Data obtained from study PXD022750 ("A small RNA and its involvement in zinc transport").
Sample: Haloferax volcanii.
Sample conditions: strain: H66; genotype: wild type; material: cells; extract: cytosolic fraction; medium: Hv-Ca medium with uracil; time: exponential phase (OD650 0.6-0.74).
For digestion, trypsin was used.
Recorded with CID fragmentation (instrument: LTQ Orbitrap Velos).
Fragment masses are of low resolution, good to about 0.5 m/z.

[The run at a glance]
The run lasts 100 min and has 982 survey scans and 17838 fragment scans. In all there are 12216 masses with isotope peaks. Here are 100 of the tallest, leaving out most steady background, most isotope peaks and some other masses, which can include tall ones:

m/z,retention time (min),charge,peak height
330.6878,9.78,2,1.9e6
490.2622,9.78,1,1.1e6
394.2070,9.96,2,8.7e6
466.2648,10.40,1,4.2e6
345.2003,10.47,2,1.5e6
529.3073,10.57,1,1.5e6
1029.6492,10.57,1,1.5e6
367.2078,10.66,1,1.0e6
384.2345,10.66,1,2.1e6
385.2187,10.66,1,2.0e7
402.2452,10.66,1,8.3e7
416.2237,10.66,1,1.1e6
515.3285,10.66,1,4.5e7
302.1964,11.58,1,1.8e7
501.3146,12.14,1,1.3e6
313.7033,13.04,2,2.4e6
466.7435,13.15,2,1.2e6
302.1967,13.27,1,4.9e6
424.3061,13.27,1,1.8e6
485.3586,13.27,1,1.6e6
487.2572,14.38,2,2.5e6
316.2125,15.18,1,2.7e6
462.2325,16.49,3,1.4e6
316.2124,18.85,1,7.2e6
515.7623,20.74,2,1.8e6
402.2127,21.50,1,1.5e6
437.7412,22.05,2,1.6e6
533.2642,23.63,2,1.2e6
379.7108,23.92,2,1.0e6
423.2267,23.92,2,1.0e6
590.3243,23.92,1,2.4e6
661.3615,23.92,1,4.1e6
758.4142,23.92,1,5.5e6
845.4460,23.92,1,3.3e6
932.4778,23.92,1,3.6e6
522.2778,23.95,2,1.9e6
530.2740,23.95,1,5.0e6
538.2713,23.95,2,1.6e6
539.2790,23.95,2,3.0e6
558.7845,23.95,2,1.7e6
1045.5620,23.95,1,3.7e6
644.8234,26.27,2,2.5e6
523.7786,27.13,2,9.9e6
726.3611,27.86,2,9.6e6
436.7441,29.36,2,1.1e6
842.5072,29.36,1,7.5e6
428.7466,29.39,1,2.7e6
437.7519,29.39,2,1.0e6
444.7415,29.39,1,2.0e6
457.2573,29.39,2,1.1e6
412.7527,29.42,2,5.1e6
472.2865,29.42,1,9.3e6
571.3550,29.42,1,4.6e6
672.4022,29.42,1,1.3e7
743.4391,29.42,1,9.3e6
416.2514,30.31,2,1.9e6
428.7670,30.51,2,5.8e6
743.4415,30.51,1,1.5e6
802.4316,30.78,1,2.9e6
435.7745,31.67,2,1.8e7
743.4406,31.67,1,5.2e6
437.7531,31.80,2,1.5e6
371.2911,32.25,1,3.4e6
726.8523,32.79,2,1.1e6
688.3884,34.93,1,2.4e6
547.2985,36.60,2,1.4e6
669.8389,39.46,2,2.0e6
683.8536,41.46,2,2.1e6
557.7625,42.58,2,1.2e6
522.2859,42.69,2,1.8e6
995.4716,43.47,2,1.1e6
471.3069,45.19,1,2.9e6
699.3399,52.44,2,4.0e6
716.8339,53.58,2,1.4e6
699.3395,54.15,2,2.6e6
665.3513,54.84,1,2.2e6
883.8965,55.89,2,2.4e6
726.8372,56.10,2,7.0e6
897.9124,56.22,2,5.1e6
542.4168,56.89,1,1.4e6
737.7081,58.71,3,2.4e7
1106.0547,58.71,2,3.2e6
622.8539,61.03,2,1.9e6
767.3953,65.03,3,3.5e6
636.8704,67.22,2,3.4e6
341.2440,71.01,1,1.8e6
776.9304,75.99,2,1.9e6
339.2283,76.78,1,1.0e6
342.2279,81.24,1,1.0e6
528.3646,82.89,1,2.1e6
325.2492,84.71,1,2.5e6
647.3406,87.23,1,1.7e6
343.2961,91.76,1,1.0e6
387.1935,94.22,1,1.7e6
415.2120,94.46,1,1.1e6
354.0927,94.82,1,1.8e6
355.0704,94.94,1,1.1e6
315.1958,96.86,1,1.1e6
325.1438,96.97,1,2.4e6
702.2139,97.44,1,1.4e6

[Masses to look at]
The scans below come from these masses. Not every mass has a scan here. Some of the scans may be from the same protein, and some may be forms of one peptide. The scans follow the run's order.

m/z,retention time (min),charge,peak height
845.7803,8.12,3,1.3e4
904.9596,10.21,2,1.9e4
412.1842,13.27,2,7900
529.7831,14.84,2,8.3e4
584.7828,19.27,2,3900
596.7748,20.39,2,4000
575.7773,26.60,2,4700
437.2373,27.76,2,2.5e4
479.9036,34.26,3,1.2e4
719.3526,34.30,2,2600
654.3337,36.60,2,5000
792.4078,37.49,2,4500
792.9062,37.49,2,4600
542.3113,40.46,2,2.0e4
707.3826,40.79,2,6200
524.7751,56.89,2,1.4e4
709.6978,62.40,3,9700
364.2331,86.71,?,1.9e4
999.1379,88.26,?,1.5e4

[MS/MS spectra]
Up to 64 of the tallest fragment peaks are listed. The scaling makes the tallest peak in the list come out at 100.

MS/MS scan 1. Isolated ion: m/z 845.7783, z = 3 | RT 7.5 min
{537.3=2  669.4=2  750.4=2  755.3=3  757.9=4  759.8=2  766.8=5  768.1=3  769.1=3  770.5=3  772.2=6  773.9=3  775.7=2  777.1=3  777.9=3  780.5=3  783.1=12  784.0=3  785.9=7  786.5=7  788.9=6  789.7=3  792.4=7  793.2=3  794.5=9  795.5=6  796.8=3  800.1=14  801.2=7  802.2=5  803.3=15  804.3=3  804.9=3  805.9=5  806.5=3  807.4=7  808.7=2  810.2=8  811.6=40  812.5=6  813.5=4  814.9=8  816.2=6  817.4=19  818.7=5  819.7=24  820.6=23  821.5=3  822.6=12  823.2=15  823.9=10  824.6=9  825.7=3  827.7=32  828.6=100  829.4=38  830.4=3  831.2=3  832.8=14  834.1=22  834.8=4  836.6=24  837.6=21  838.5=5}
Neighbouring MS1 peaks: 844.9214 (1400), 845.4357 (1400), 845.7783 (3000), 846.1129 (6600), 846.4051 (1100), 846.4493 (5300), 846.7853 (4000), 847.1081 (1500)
Leading candidate: no reliable match

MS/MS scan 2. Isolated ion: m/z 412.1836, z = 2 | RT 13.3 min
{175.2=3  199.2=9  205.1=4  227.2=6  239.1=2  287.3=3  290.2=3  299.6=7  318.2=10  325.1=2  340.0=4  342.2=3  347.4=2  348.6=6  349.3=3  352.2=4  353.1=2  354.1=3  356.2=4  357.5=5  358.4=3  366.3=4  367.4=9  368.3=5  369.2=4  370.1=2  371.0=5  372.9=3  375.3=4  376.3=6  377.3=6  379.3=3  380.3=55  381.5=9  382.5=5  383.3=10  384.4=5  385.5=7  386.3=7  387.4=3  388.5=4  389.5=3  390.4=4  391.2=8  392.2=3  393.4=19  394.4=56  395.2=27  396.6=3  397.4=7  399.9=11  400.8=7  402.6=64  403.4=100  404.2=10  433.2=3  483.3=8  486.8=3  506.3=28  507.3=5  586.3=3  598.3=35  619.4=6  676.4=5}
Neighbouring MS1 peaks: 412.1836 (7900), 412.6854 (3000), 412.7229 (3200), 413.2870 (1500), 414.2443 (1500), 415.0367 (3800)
Leading candidate: M[Oxidation]GLDSER
Match probability: 99%
Marked peaks: y_1 (175.2), y_3 (391.2), y_4 (506.3), y_5 (619.4), y_6 (676.4), b_2 (205.1), b_3 (318.2), b_4 (433.2), a_3 (290.2), prec-H2O++ (403.4), prec-NH3++ (404.2), y_3 13C (392.2), y_4 13C (507.3)

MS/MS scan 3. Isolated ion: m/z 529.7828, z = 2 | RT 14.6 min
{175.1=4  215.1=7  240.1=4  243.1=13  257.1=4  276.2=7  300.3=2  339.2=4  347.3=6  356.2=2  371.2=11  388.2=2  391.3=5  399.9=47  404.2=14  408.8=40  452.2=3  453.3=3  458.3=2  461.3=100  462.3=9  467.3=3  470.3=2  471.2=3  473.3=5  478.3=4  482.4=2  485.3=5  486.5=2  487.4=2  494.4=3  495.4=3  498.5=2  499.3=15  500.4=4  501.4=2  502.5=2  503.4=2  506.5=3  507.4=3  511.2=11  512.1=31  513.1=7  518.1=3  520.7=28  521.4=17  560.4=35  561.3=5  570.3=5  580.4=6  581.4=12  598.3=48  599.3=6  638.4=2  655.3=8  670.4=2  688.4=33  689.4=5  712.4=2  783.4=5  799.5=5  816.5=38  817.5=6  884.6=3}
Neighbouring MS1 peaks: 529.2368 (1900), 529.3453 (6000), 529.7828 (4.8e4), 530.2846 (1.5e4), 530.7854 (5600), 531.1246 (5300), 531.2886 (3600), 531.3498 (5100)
Leading candidate: LEQQVGGATR
Match probability: 99%
Marked peaks: y_1 (175.1), y_2 (276.2), y_3 (347.3), y_4 (404.2), y_5 (461.3), y_6 (560.4), y_7 (688.4), y_8 (816.5), y_8++ (408.8), b_2 (243.1), b_3 (371.2), b_4 (499.3), b_5 (598.3), b_6 (655.3), b_7 (712.4), b_8 (783.4), b_9 (884.6), y_7-H2O (670.4), y_8-NH3 (799.5), y_8-H2O++ (399.9), b_4-NH3 (482.4), b_5-H2O (580.4), b_5-NH3 (581.4), b_6-NH3 (638.4), a_2 (215.1), a_5 (570.3), prec-H2O++ (520.7), y_5 13C (462.3), b_4 13C (500.4), y_6 13C (561.3), b_5 13C (599.3), y_7 13C (689.4), y_8 13C (817.5)

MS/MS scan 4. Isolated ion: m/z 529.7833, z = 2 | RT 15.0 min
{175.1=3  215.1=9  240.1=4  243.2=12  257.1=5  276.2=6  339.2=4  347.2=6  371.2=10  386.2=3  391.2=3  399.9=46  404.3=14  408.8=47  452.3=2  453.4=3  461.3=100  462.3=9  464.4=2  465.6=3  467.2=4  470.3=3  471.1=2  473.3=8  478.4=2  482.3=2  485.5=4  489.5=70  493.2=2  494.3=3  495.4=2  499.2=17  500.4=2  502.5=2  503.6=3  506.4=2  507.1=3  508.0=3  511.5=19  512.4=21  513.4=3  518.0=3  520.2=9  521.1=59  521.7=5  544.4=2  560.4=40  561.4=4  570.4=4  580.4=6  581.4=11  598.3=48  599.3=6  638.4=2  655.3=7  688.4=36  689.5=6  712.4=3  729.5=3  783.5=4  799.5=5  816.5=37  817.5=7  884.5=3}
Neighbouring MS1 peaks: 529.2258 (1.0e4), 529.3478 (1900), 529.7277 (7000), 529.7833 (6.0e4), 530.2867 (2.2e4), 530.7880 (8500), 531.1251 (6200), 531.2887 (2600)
Same precursor as scan 3 and at about the same time. Shared peaks include that scan's y_2, y_3, y_4, y_5, y_6, y_7, y_8 and y_8++.
Leading candidate: LEQQVGGATR
Match probability: 99%
Marked peaks: y_1 (175.1), y_2 (276.2), y_3 (347.2), y_4 (404.3), y_5 (461.3), y_6 (560.4), y_7 (688.4), y_8 (816.5), y_8++ (408.8), b_2 (243.2), b_3 (371.2), b_4 (499.2), b_5 (598.3), b_6 (655.3), b_7 (712.4), b_8 (783.5), b_9 (884.5), y_4-H2O (386.2), y_8-NH3 (799.5), y_8-H2O++ (399.9), b_4-NH3 (482.3), b_5-H2O (580.4), b_5-NH3 (581.4), b_6-NH3 (638.4), a_2 (215.1), a_5 (570.4), prec-H2O++ (521.1), y_5 13C (462.3), b_4 13C (500.4), y_6 13C (561.4), b_5 13C (599.3), y_7 13C (689.5), y_8 13C (817.5)

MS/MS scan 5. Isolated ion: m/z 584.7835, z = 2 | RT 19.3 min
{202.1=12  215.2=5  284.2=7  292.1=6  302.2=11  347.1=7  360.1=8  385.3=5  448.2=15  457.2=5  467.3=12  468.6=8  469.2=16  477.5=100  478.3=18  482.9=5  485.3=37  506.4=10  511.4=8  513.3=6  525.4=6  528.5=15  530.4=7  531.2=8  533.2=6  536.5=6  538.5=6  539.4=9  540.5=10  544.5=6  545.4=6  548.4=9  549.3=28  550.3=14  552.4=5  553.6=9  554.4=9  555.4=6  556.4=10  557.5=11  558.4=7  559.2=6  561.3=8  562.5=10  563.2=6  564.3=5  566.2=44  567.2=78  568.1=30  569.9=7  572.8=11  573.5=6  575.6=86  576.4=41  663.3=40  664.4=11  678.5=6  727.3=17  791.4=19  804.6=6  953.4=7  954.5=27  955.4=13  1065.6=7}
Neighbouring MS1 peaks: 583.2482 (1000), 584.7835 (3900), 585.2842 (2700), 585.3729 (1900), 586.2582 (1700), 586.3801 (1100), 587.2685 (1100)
Leading candidate: LTYQNTTGDR
Match probability: 99%
Marked peaks: y_3 (347.1), y_4 (448.2), y_5 (549.3), y_6 (663.3), y_7 (791.4), y_8 (954.5), y_9++ (528.5), b_2 (215.2), b_4 (506.4), y_5-H2O (531.2), b_3-H2O (360.1), prec-H2O++ (575.6), y_6 13C (664.4), y_8 13C (955.4)

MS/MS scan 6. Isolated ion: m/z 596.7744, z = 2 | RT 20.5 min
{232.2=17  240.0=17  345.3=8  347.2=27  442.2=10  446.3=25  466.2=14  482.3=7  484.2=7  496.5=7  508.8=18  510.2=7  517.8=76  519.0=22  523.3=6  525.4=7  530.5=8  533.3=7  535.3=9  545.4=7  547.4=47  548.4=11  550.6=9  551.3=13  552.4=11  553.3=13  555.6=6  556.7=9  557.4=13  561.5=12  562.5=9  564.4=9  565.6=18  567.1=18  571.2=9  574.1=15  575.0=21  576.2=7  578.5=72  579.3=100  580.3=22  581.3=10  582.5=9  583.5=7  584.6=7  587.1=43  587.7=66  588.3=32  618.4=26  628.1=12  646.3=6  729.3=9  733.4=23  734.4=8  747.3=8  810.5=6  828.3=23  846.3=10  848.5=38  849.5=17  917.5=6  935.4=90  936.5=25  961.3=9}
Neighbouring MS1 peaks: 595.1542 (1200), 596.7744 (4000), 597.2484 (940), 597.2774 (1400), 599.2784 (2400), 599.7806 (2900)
Leading candidate: GTVSDDATVDGR
Match probability: 99%
Marked peaks: y_2 (232.2), y_3 (347.2), y_4 (446.3), y_5 (547.4), y_6 (618.4), y_7 (733.4), y_8 (848.5), y_9 (935.4), y_10++ (517.8), b_4 (345.3), b_7 (646.3), b_8 (747.3), b_9 (846.3), b_10 (961.3), y_9-H2O (917.5), b_5-H2O (442.2), b_8-H2O (729.3), b_9-H2O (828.3), prec-H2O++ (587.7), y_5 13C (548.4), y_7 13C (734.4), y_8 13C (849.5), y_9 13C (936.5)

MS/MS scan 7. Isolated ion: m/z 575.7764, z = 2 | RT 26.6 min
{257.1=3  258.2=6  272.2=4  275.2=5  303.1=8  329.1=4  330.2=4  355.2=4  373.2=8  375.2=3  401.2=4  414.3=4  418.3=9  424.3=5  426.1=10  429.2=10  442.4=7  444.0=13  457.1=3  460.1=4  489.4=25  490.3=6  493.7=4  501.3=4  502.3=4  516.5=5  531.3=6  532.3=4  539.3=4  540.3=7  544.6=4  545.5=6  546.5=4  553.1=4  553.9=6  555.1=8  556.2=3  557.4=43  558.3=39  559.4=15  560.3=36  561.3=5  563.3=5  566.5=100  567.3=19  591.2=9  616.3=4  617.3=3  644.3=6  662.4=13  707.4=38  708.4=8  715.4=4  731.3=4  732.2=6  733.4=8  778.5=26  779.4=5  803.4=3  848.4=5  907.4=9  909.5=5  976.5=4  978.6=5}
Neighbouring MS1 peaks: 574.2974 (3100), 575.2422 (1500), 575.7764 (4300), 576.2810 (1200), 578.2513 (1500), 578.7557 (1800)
Leading candidate: ATAEAFAADGAR
Match probability: 99%
Marked peaks: y_3 (303.1), y_4 (418.3), y_5 (489.4), y_6 (560.3), y_7 (707.4), y_8 (778.5), y_9 (907.4), y_10 (978.6), y_11++ (540.3), b_4 (373.2), b_5 (444.0), b_6 (591.2), b_7 (662.4), b_8 (733.4), b_9 (848.4), b_11 (976.5), y_4-NH3 (401.2), b_4-H2O (355.2), b_5-H2O (426.1), b_7-H2O (644.3), b_8-H2O (715.4), a_6 (563.3), prec-H2O++ (566.5), y_5 13C (490.3), y_6 13C (561.3), y_7 13C (708.4), y_8 13C (779.4)

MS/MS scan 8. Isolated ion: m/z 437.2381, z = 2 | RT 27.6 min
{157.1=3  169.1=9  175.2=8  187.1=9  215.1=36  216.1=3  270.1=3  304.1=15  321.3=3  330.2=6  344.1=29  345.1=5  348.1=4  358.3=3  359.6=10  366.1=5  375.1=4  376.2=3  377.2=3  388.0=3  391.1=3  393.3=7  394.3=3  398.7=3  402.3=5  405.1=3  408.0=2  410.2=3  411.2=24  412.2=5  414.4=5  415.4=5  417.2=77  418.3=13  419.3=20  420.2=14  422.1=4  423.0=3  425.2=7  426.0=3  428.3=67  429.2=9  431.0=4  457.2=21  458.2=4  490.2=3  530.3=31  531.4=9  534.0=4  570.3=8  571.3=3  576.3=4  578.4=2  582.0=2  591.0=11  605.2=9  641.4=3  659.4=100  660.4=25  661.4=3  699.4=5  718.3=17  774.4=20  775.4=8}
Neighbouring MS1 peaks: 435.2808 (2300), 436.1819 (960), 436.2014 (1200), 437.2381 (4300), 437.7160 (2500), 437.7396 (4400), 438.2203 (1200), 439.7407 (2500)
Leading candidate: VDEIIER
Match probability: 50%
Close rivals: VDELIER, 50%
Leucine and isoleucine cannot be told apart here.
Marked peaks (first sequence): y_1 (175.2), y_2 (304.1), y_3 (417.2), y_4 (530.3), y_5 (659.4), y_6 (774.4), b_2 (215.1), b_3 (344.1), b_4 (457.2), b_5 (570.3), b_6 (699.4), y_1-H2O (157.1), y_5-H2O (641.4), a_2 (187.1), prec-H2O++ (428.3), y_3 13C (418.3), b_4 13C (458.2), y_4 13C (531.4), b_5 13C (571.3), y_5 13C (660.4), y_6 13C (775.4)

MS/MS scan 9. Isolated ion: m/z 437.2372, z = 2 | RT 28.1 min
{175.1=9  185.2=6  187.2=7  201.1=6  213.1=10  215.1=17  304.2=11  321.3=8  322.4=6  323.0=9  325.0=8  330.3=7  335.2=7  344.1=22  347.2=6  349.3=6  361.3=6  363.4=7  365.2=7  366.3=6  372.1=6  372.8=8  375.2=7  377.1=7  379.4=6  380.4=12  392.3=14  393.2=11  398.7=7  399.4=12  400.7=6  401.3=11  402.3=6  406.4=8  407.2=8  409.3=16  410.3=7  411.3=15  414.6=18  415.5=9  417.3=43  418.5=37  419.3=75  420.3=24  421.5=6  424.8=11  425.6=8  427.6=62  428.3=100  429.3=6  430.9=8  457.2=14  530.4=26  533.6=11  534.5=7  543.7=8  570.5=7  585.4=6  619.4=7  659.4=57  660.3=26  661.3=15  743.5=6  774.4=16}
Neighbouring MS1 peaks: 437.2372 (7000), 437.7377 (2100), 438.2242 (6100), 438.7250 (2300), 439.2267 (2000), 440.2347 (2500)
Leading candidate: VDEIIER
Match probability: 50%
Close rivals: VDELIER, 50%
Leucine and isoleucine cannot be told apart here.
Marked peaks (first sequence): y_1 (175.1), y_2 (304.2), y_3 (417.3), y_4 (530.4), y_5 (659.4), y_5++ (330.3), y_6 (774.4), b_2 (215.1), b_3 (344.1), b_4 (457.2), b_5 (570.5), a_2 (187.2), prec-H2O++ (428.3), y_5 13C (660.3)

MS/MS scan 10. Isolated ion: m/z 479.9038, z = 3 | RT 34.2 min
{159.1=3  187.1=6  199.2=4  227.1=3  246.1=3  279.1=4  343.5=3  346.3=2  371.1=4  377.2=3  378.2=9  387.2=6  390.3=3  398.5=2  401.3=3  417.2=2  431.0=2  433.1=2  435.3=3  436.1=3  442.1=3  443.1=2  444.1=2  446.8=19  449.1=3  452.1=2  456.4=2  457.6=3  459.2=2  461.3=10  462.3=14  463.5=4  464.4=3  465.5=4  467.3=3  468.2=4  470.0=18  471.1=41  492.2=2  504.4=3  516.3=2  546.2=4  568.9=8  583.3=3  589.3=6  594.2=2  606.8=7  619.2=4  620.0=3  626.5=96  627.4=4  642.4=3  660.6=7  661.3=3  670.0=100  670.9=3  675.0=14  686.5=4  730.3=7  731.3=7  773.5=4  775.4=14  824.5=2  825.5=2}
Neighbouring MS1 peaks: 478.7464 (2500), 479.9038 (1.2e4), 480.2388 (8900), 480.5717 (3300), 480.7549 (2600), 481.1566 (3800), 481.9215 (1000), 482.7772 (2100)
Leading candidate: VSDEDLHGALPER
Match probability: 99%
Marked peaks: y_3 (401.3), y_6 (642.4), y_8++ (446.8), y_10++ (568.9), y_11++ (626.5), y_12++ (670.0), b_2 (187.1), b_5 (546.2), a_2 (159.1)

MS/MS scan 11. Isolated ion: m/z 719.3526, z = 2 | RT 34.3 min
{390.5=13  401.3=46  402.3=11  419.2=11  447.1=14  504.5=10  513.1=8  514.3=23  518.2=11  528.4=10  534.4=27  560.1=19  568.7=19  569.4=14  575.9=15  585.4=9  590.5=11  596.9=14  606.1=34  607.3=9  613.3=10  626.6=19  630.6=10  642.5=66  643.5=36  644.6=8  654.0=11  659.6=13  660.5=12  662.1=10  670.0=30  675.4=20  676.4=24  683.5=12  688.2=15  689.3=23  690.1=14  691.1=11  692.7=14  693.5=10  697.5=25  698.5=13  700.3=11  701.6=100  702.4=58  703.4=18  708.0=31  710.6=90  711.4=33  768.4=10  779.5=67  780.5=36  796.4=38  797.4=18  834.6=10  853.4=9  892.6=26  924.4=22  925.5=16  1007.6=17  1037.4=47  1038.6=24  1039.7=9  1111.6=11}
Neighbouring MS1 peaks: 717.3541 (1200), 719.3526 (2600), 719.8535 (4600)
The same neutral mass as scan 10, in a different charge state and at about the same time. Recurring here: that scan's y_3, y_6, y_11++ and y_12++.
Leading candidate: VSDEDLHGALPER
Match probability: 99%
Marked peaks: y_3 (401.3), y_4 (514.3), y_5 (585.4), y_6 (642.5), y_7 (779.5), y_7++ (390.5), y_8 (892.6), y_9 (1007.6), y_9++ (504.5), y_11++ (626.6), y_12++ (670.0), b_7 (796.4), b_8 (853.4), b_9 (924.4), b_10 (1037.4), a_5 (518.2), prec-H2O++ (710.6), y_3 13C (402.3), y_6 13C (643.5), y_7 13C (780.5), b_7 13C (797.4), b_9 13C (925.5), b_10 13C (1038.6)

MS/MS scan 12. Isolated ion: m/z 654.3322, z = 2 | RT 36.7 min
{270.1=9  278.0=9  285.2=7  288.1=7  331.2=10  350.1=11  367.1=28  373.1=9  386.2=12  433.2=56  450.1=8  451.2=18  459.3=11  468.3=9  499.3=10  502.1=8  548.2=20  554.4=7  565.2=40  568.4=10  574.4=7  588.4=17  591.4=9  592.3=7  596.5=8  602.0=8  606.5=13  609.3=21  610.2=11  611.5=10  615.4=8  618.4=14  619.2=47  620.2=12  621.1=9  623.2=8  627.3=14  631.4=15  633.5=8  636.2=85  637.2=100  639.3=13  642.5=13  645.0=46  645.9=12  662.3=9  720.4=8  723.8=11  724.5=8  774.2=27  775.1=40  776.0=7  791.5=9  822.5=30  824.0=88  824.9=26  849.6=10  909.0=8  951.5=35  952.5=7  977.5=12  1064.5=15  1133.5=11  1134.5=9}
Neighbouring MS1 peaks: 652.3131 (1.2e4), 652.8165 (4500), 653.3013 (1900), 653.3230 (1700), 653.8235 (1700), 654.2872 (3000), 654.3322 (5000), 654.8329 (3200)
Leading candidate: TAAIEYAEQGVR
Match probability: 99%
Marked peaks: y_3 (331.2), y_4 (459.3), y_5 (588.4), y_7 (822.5), y_8 (951.5), y_9 (1064.5), y_10++ (568.4), b_7 (720.4), b_8 (849.6), b_9 (977.5), b_11 (1133.5), b_5-H2O (468.3), b_6-H2O (631.4), prec-H2O++ (645.0), y_8 13C (952.5), b_11 13C (1134.5)

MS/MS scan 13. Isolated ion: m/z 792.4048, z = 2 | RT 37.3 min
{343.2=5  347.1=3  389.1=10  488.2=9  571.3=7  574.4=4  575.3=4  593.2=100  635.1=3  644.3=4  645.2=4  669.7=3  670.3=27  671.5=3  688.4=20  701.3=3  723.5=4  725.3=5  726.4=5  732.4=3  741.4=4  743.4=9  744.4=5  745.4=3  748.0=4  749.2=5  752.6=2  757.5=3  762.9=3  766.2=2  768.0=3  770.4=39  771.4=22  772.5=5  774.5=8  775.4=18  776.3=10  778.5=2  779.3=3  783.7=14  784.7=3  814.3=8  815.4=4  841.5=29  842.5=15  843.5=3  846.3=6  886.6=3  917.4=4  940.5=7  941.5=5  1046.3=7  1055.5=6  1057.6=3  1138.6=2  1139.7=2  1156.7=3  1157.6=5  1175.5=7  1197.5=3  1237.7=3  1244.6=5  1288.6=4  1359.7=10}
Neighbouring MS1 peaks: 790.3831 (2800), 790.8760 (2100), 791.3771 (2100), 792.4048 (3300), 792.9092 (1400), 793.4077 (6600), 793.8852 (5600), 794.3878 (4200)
Leading candidate: IGEQTDVAPVQVGDR
Match probability: 99%
Marked peaks: y_3 (347.1), y_5 (574.4), y_7 (770.4), y_8 (841.5), y_9 (940.5), y_10 (1055.5), y_11 (1156.7), b_6 (644.3), b_7 (743.4), b_8 (814.3), b_12 (1237.7), b_7-H2O (725.3), prec-H2O++ (783.7), y_7 13C (771.4), b_8 13C (815.4), y_8 13C (842.5), y_9 13C (941.5)

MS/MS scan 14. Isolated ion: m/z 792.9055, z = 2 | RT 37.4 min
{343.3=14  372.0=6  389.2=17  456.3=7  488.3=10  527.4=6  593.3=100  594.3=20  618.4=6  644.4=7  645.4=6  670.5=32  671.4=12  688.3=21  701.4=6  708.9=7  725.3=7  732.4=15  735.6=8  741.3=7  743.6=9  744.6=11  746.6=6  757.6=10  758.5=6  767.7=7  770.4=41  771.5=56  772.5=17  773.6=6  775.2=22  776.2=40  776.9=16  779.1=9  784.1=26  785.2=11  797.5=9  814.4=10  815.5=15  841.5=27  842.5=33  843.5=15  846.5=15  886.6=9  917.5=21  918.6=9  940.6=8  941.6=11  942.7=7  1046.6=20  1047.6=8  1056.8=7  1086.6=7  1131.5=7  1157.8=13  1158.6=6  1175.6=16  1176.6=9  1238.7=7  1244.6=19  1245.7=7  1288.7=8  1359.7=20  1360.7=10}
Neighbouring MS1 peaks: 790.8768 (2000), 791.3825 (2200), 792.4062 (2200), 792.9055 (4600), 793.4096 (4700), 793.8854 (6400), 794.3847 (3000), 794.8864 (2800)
Leading candidate: IGEQTDVAPVQVGDR at M+1
Match probability: 55%
Close rivals: IGEQTDVAPVQ[Deamidated]VGDR, 5%
The extra dalton could be deamidation or an isotope peak.
Marked peaks (first sequence): y_7 (770.4), y_8 (841.5), y_9 (940.6), b_6 (644.4), b_7 (743.6), b_8 (814.4), b_7-H2O (725.3), b_8-NH3 (797.5)

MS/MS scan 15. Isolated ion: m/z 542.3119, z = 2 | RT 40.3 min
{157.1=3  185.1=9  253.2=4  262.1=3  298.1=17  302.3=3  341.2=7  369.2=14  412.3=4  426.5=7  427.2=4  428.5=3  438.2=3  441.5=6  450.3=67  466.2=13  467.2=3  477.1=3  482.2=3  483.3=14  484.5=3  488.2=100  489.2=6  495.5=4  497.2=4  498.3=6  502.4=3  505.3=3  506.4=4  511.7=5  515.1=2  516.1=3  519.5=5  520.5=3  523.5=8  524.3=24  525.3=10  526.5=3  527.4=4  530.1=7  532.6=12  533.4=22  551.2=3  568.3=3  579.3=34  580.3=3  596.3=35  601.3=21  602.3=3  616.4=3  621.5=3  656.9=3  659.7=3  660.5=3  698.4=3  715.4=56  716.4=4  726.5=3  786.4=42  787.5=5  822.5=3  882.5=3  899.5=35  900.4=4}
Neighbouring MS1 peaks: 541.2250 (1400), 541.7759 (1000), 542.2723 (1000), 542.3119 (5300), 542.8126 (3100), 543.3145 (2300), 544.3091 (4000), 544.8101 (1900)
Leading candidate: AILANLPESR
Match probability: 99%
Marked peaks: y_2 (262.1), y_4 (488.2), y_5 (601.3), y_6 (715.4), y_7 (786.4), y_8 (899.5), y_8++ (450.3), b_2 (185.1), b_3 (298.1), b_4 (369.2), b_5 (483.3), b_6 (596.3), b_8 (822.5), y_8-NH3 (882.5), b_5-NH3 (466.2), b_6-NH3 (579.3), a_4 (341.2), a_6 (568.3), prec-H2O++ (533.4), b_5-NH3 13C (467.2), y_4 13C (489.2), b_6-NH3 13C (580.3), y_5 13C (602.3), y_6 13C (716.4), y_7 13C (787.5), y_8 13C (900.4)

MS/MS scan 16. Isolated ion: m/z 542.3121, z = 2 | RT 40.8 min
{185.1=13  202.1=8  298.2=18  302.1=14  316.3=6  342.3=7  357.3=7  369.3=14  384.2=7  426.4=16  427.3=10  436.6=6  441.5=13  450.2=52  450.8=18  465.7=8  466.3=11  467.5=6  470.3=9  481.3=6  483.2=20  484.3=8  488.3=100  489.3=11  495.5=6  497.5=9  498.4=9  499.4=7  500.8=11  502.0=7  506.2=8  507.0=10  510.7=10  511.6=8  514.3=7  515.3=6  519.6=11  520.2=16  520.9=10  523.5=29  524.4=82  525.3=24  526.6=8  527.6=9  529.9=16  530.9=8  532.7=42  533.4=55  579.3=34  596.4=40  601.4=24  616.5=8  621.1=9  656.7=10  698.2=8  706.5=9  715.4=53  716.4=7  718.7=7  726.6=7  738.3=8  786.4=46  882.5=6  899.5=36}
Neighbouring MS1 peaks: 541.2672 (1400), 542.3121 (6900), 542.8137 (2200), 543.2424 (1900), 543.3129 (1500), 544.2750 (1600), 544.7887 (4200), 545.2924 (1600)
Same precursor as scan 15 and at about the same time. Recurring here: scan 15's b_5, b_6, y_4, y_5, y_6, y_7, y_8 and y_8++.
Leading candidate: AILANLPESR
Match probability: 99%
Marked peaks: y_4 (488.3), y_5 (601.4), y_6 (715.4), y_7 (786.4), y_8 (899.5), y_8++ (450.2), y_9++ (507.0), b_2 (185.1), b_3 (298.2), b_4 (369.3), b_5 (483.2), b_6 (596.4), y_8-NH3 (882.5), b_5-NH3 (466.3), b_6-NH3 (579.3), prec-H2O++ (533.4), b_5 13C (484.3), y_4 13C (489.3), y_6 13C (716.4)

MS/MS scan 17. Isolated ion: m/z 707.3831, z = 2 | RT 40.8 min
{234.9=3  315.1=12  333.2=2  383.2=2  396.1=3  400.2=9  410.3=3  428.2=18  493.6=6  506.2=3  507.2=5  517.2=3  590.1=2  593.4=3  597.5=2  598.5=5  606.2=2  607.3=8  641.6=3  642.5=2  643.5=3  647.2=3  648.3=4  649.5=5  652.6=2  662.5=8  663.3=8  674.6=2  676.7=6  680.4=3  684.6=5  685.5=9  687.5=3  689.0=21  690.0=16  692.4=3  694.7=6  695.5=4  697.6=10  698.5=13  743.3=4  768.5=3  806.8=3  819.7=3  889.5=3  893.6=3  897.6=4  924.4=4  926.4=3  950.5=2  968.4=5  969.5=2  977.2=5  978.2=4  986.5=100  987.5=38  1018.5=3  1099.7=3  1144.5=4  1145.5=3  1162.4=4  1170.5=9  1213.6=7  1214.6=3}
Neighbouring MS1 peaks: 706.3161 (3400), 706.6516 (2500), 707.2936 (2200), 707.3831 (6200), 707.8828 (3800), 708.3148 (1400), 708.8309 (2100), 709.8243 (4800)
Leading candidate: TVNIPTTGLGTDPK
Match probability: 99%
Marked peaks: y_5 (517.2), y_9 (889.5), y_10 (986.5), y_11 (1099.7), y_12 (1213.6), y_12++ (607.3), b_3 (315.1), b_4 (428.2), b_12 (1170.5), y_10-H2O (968.4), b_4-H2O (410.3), b_5-H2O (507.2), a_4 (400.2), prec-H2O++ (698.5), y_10 13C (987.5), y_12 13C (1214.6)

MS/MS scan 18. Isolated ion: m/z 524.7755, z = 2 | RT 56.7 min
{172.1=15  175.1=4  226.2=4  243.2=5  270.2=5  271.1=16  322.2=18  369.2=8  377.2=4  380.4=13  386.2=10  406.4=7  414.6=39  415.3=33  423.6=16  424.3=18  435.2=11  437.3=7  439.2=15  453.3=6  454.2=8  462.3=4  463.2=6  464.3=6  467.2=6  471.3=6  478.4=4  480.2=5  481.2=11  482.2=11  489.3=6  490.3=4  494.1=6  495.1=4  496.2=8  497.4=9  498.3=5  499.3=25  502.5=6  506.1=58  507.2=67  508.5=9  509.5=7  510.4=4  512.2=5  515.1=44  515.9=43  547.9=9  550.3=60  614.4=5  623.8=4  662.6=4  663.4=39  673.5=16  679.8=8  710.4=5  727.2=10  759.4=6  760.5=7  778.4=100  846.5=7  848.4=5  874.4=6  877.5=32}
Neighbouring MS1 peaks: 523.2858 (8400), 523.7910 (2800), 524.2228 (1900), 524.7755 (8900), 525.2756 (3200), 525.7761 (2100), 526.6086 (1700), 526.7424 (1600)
Leading candidate: GNVDIDLFR
Match probability: 99%
Marked peaks: y_1 (175.1), y_2 (322.2), y_3 (435.2), y_4 (550.3), y_5 (663.4), y_6 (778.4), y_7 (877.5), y_7++ (439.2), b_2 (172.1), b_3 (271.1), b_4 (386.2), b_5 (499.3), b_6 (614.4), b_7 (727.2), b_8 (874.4), y_6-H2O (760.5), b_4-NH3 (369.2), b_5-H2O (481.2), b_5-NH3 (482.2), b_7-NH3 (710.4), a_3 (243.2), a_5 (471.3), a_8 (846.5)

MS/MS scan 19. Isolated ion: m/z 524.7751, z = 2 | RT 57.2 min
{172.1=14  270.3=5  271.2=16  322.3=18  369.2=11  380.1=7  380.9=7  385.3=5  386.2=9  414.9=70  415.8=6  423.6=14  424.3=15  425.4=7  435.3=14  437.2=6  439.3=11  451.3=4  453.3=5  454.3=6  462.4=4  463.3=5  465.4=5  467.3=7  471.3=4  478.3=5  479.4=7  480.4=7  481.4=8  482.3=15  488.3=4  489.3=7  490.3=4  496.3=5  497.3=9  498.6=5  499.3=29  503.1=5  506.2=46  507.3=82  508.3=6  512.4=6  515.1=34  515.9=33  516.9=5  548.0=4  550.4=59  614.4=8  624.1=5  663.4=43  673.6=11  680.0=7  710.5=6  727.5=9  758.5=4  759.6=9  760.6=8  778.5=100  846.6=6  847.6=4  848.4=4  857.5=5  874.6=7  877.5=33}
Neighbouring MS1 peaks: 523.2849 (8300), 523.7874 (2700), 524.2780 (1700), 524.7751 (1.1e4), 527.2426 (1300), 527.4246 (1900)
The same precursor as scan 18 and at about the same time. Shared peaks include that scan's b_8, y_2, y_3, y_4, y_5, y_6, y_7 and y_7++.
Leading candidate: GNVDIDLFR
Match probability: 99%
Marked peaks: y_2 (322.3), y_3 (435.3), y_4 (550.4), y_5 (663.4), y_6 (778.5), y_7 (877.5), y_7++ (439.3), y_8++ (496.3), b_2 (172.1), b_3 (271.2), b_4 (386.2), b_5 (499.3), b_6 (614.4), b_7 (727.5), b_8 (874.6), b_4-NH3 (369.2), b_5-NH3 (482.3), b_7-NH3 (710.5), b_8-NH3 (857.5), a_5 (471.3)

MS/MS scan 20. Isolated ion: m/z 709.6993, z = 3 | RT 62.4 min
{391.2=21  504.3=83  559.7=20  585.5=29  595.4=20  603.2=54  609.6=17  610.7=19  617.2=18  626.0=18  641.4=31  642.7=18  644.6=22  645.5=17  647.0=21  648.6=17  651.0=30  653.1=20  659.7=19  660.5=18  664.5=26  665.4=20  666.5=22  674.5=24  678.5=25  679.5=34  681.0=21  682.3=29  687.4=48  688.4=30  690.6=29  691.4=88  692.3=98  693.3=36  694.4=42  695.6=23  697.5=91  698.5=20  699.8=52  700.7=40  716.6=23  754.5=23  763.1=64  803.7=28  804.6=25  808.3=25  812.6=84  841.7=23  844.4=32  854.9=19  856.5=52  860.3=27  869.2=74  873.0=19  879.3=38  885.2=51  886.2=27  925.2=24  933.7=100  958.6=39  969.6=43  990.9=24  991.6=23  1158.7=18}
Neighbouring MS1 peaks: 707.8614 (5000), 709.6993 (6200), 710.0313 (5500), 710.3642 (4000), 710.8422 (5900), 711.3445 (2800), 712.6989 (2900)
Leading candidate: DTGKPEDILEANQLVLEDK
Match probability: 99%
Marked peaks: y_3 (391.2), y_4 (504.3), y_7 (844.4), y_8 (958.6), y_10 (1158.7), b_8 (856.5), b_9 (969.6), b_11++ (585.5), b_14++ (763.1), b_15++ (812.6), b_16++ (869.2), b_17++ (933.7), b_18++ (990.9), b_13-H2O++ (697.5)

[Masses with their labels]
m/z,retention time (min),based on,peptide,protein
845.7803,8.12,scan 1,not assigned,-
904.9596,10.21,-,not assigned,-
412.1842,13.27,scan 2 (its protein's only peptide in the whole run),M[Oxidation]GLDSER,DUF63 family protein (A0A847TTS9) (rests on one peptide)
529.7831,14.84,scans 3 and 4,LEQQVGGATR,Uncharacterized protein (D4GX95)
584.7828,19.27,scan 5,LTYQNTTGDR,cas5
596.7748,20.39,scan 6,GTVSDDATVDGR,agl11
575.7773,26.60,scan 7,ATAEAFAADGAR,SDR family oxidoreductase (A0A8T5CI27)
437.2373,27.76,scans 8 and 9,VDEIIER (I or L uncertain),xacR
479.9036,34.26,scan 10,VSDEDLHGALPER,xacR
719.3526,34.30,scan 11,VSDEDLHGALPER,xacR
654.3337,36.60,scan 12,TAAIEYAEQGVR,SDR family oxidoreductase (A0A8T5CI27)
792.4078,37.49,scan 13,IGEQTDVAPVQVGDR,cas5
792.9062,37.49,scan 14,IGEQTDVAPVQVGDR at M+1 (uncertain),"cas5, if the peptide is right"
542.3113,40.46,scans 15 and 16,AILANLPESR,xacR
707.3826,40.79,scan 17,TVNIPTTGLGTDPK,cas5
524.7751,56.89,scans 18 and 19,GNVDIDLFR,Uncharacterized protein (D4GX95)
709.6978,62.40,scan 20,DTGKPEDILEANQLVLEDK,agl11
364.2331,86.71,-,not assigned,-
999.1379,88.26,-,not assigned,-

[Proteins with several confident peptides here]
- Scans 3, 4, 18 and 19: 2 peptides of Uncharacterized protein (HVO_1274, D4GX95). These scans cover residues 12-21 and 200-208 of its 320 residues.
- Scans 5, 13 and 17: 3 peptides of CRISPR-associated protein Cas5 (cas5, D4GQN7). These scans cover residues 82-95, 110-119 and 246-260 of its 265 residues. Scan 14 may belong here too.
- Scans 6 and 20: 2 peptides of Low-salt glycan biosynthesis nucleotidyltransferase Agl11 (agl11, D4GU70). These scans cover residues 221-239 and 245-256 of its 357 residues.
- Scans 7 and 12: 2 peptides of SDR family oxidoreductase (JK351_18585, A0A8T5CI27). These scans cover residues 21-32 and 169-180 of its 252 residues.
- Scans 8, 9, 10, 11, 15 and 16: 3 peptides of HTH-type transcriptional regulator XacR (xacR, D4GP42). These scans cover residues 142-158 and 225-237 of its 251 residues.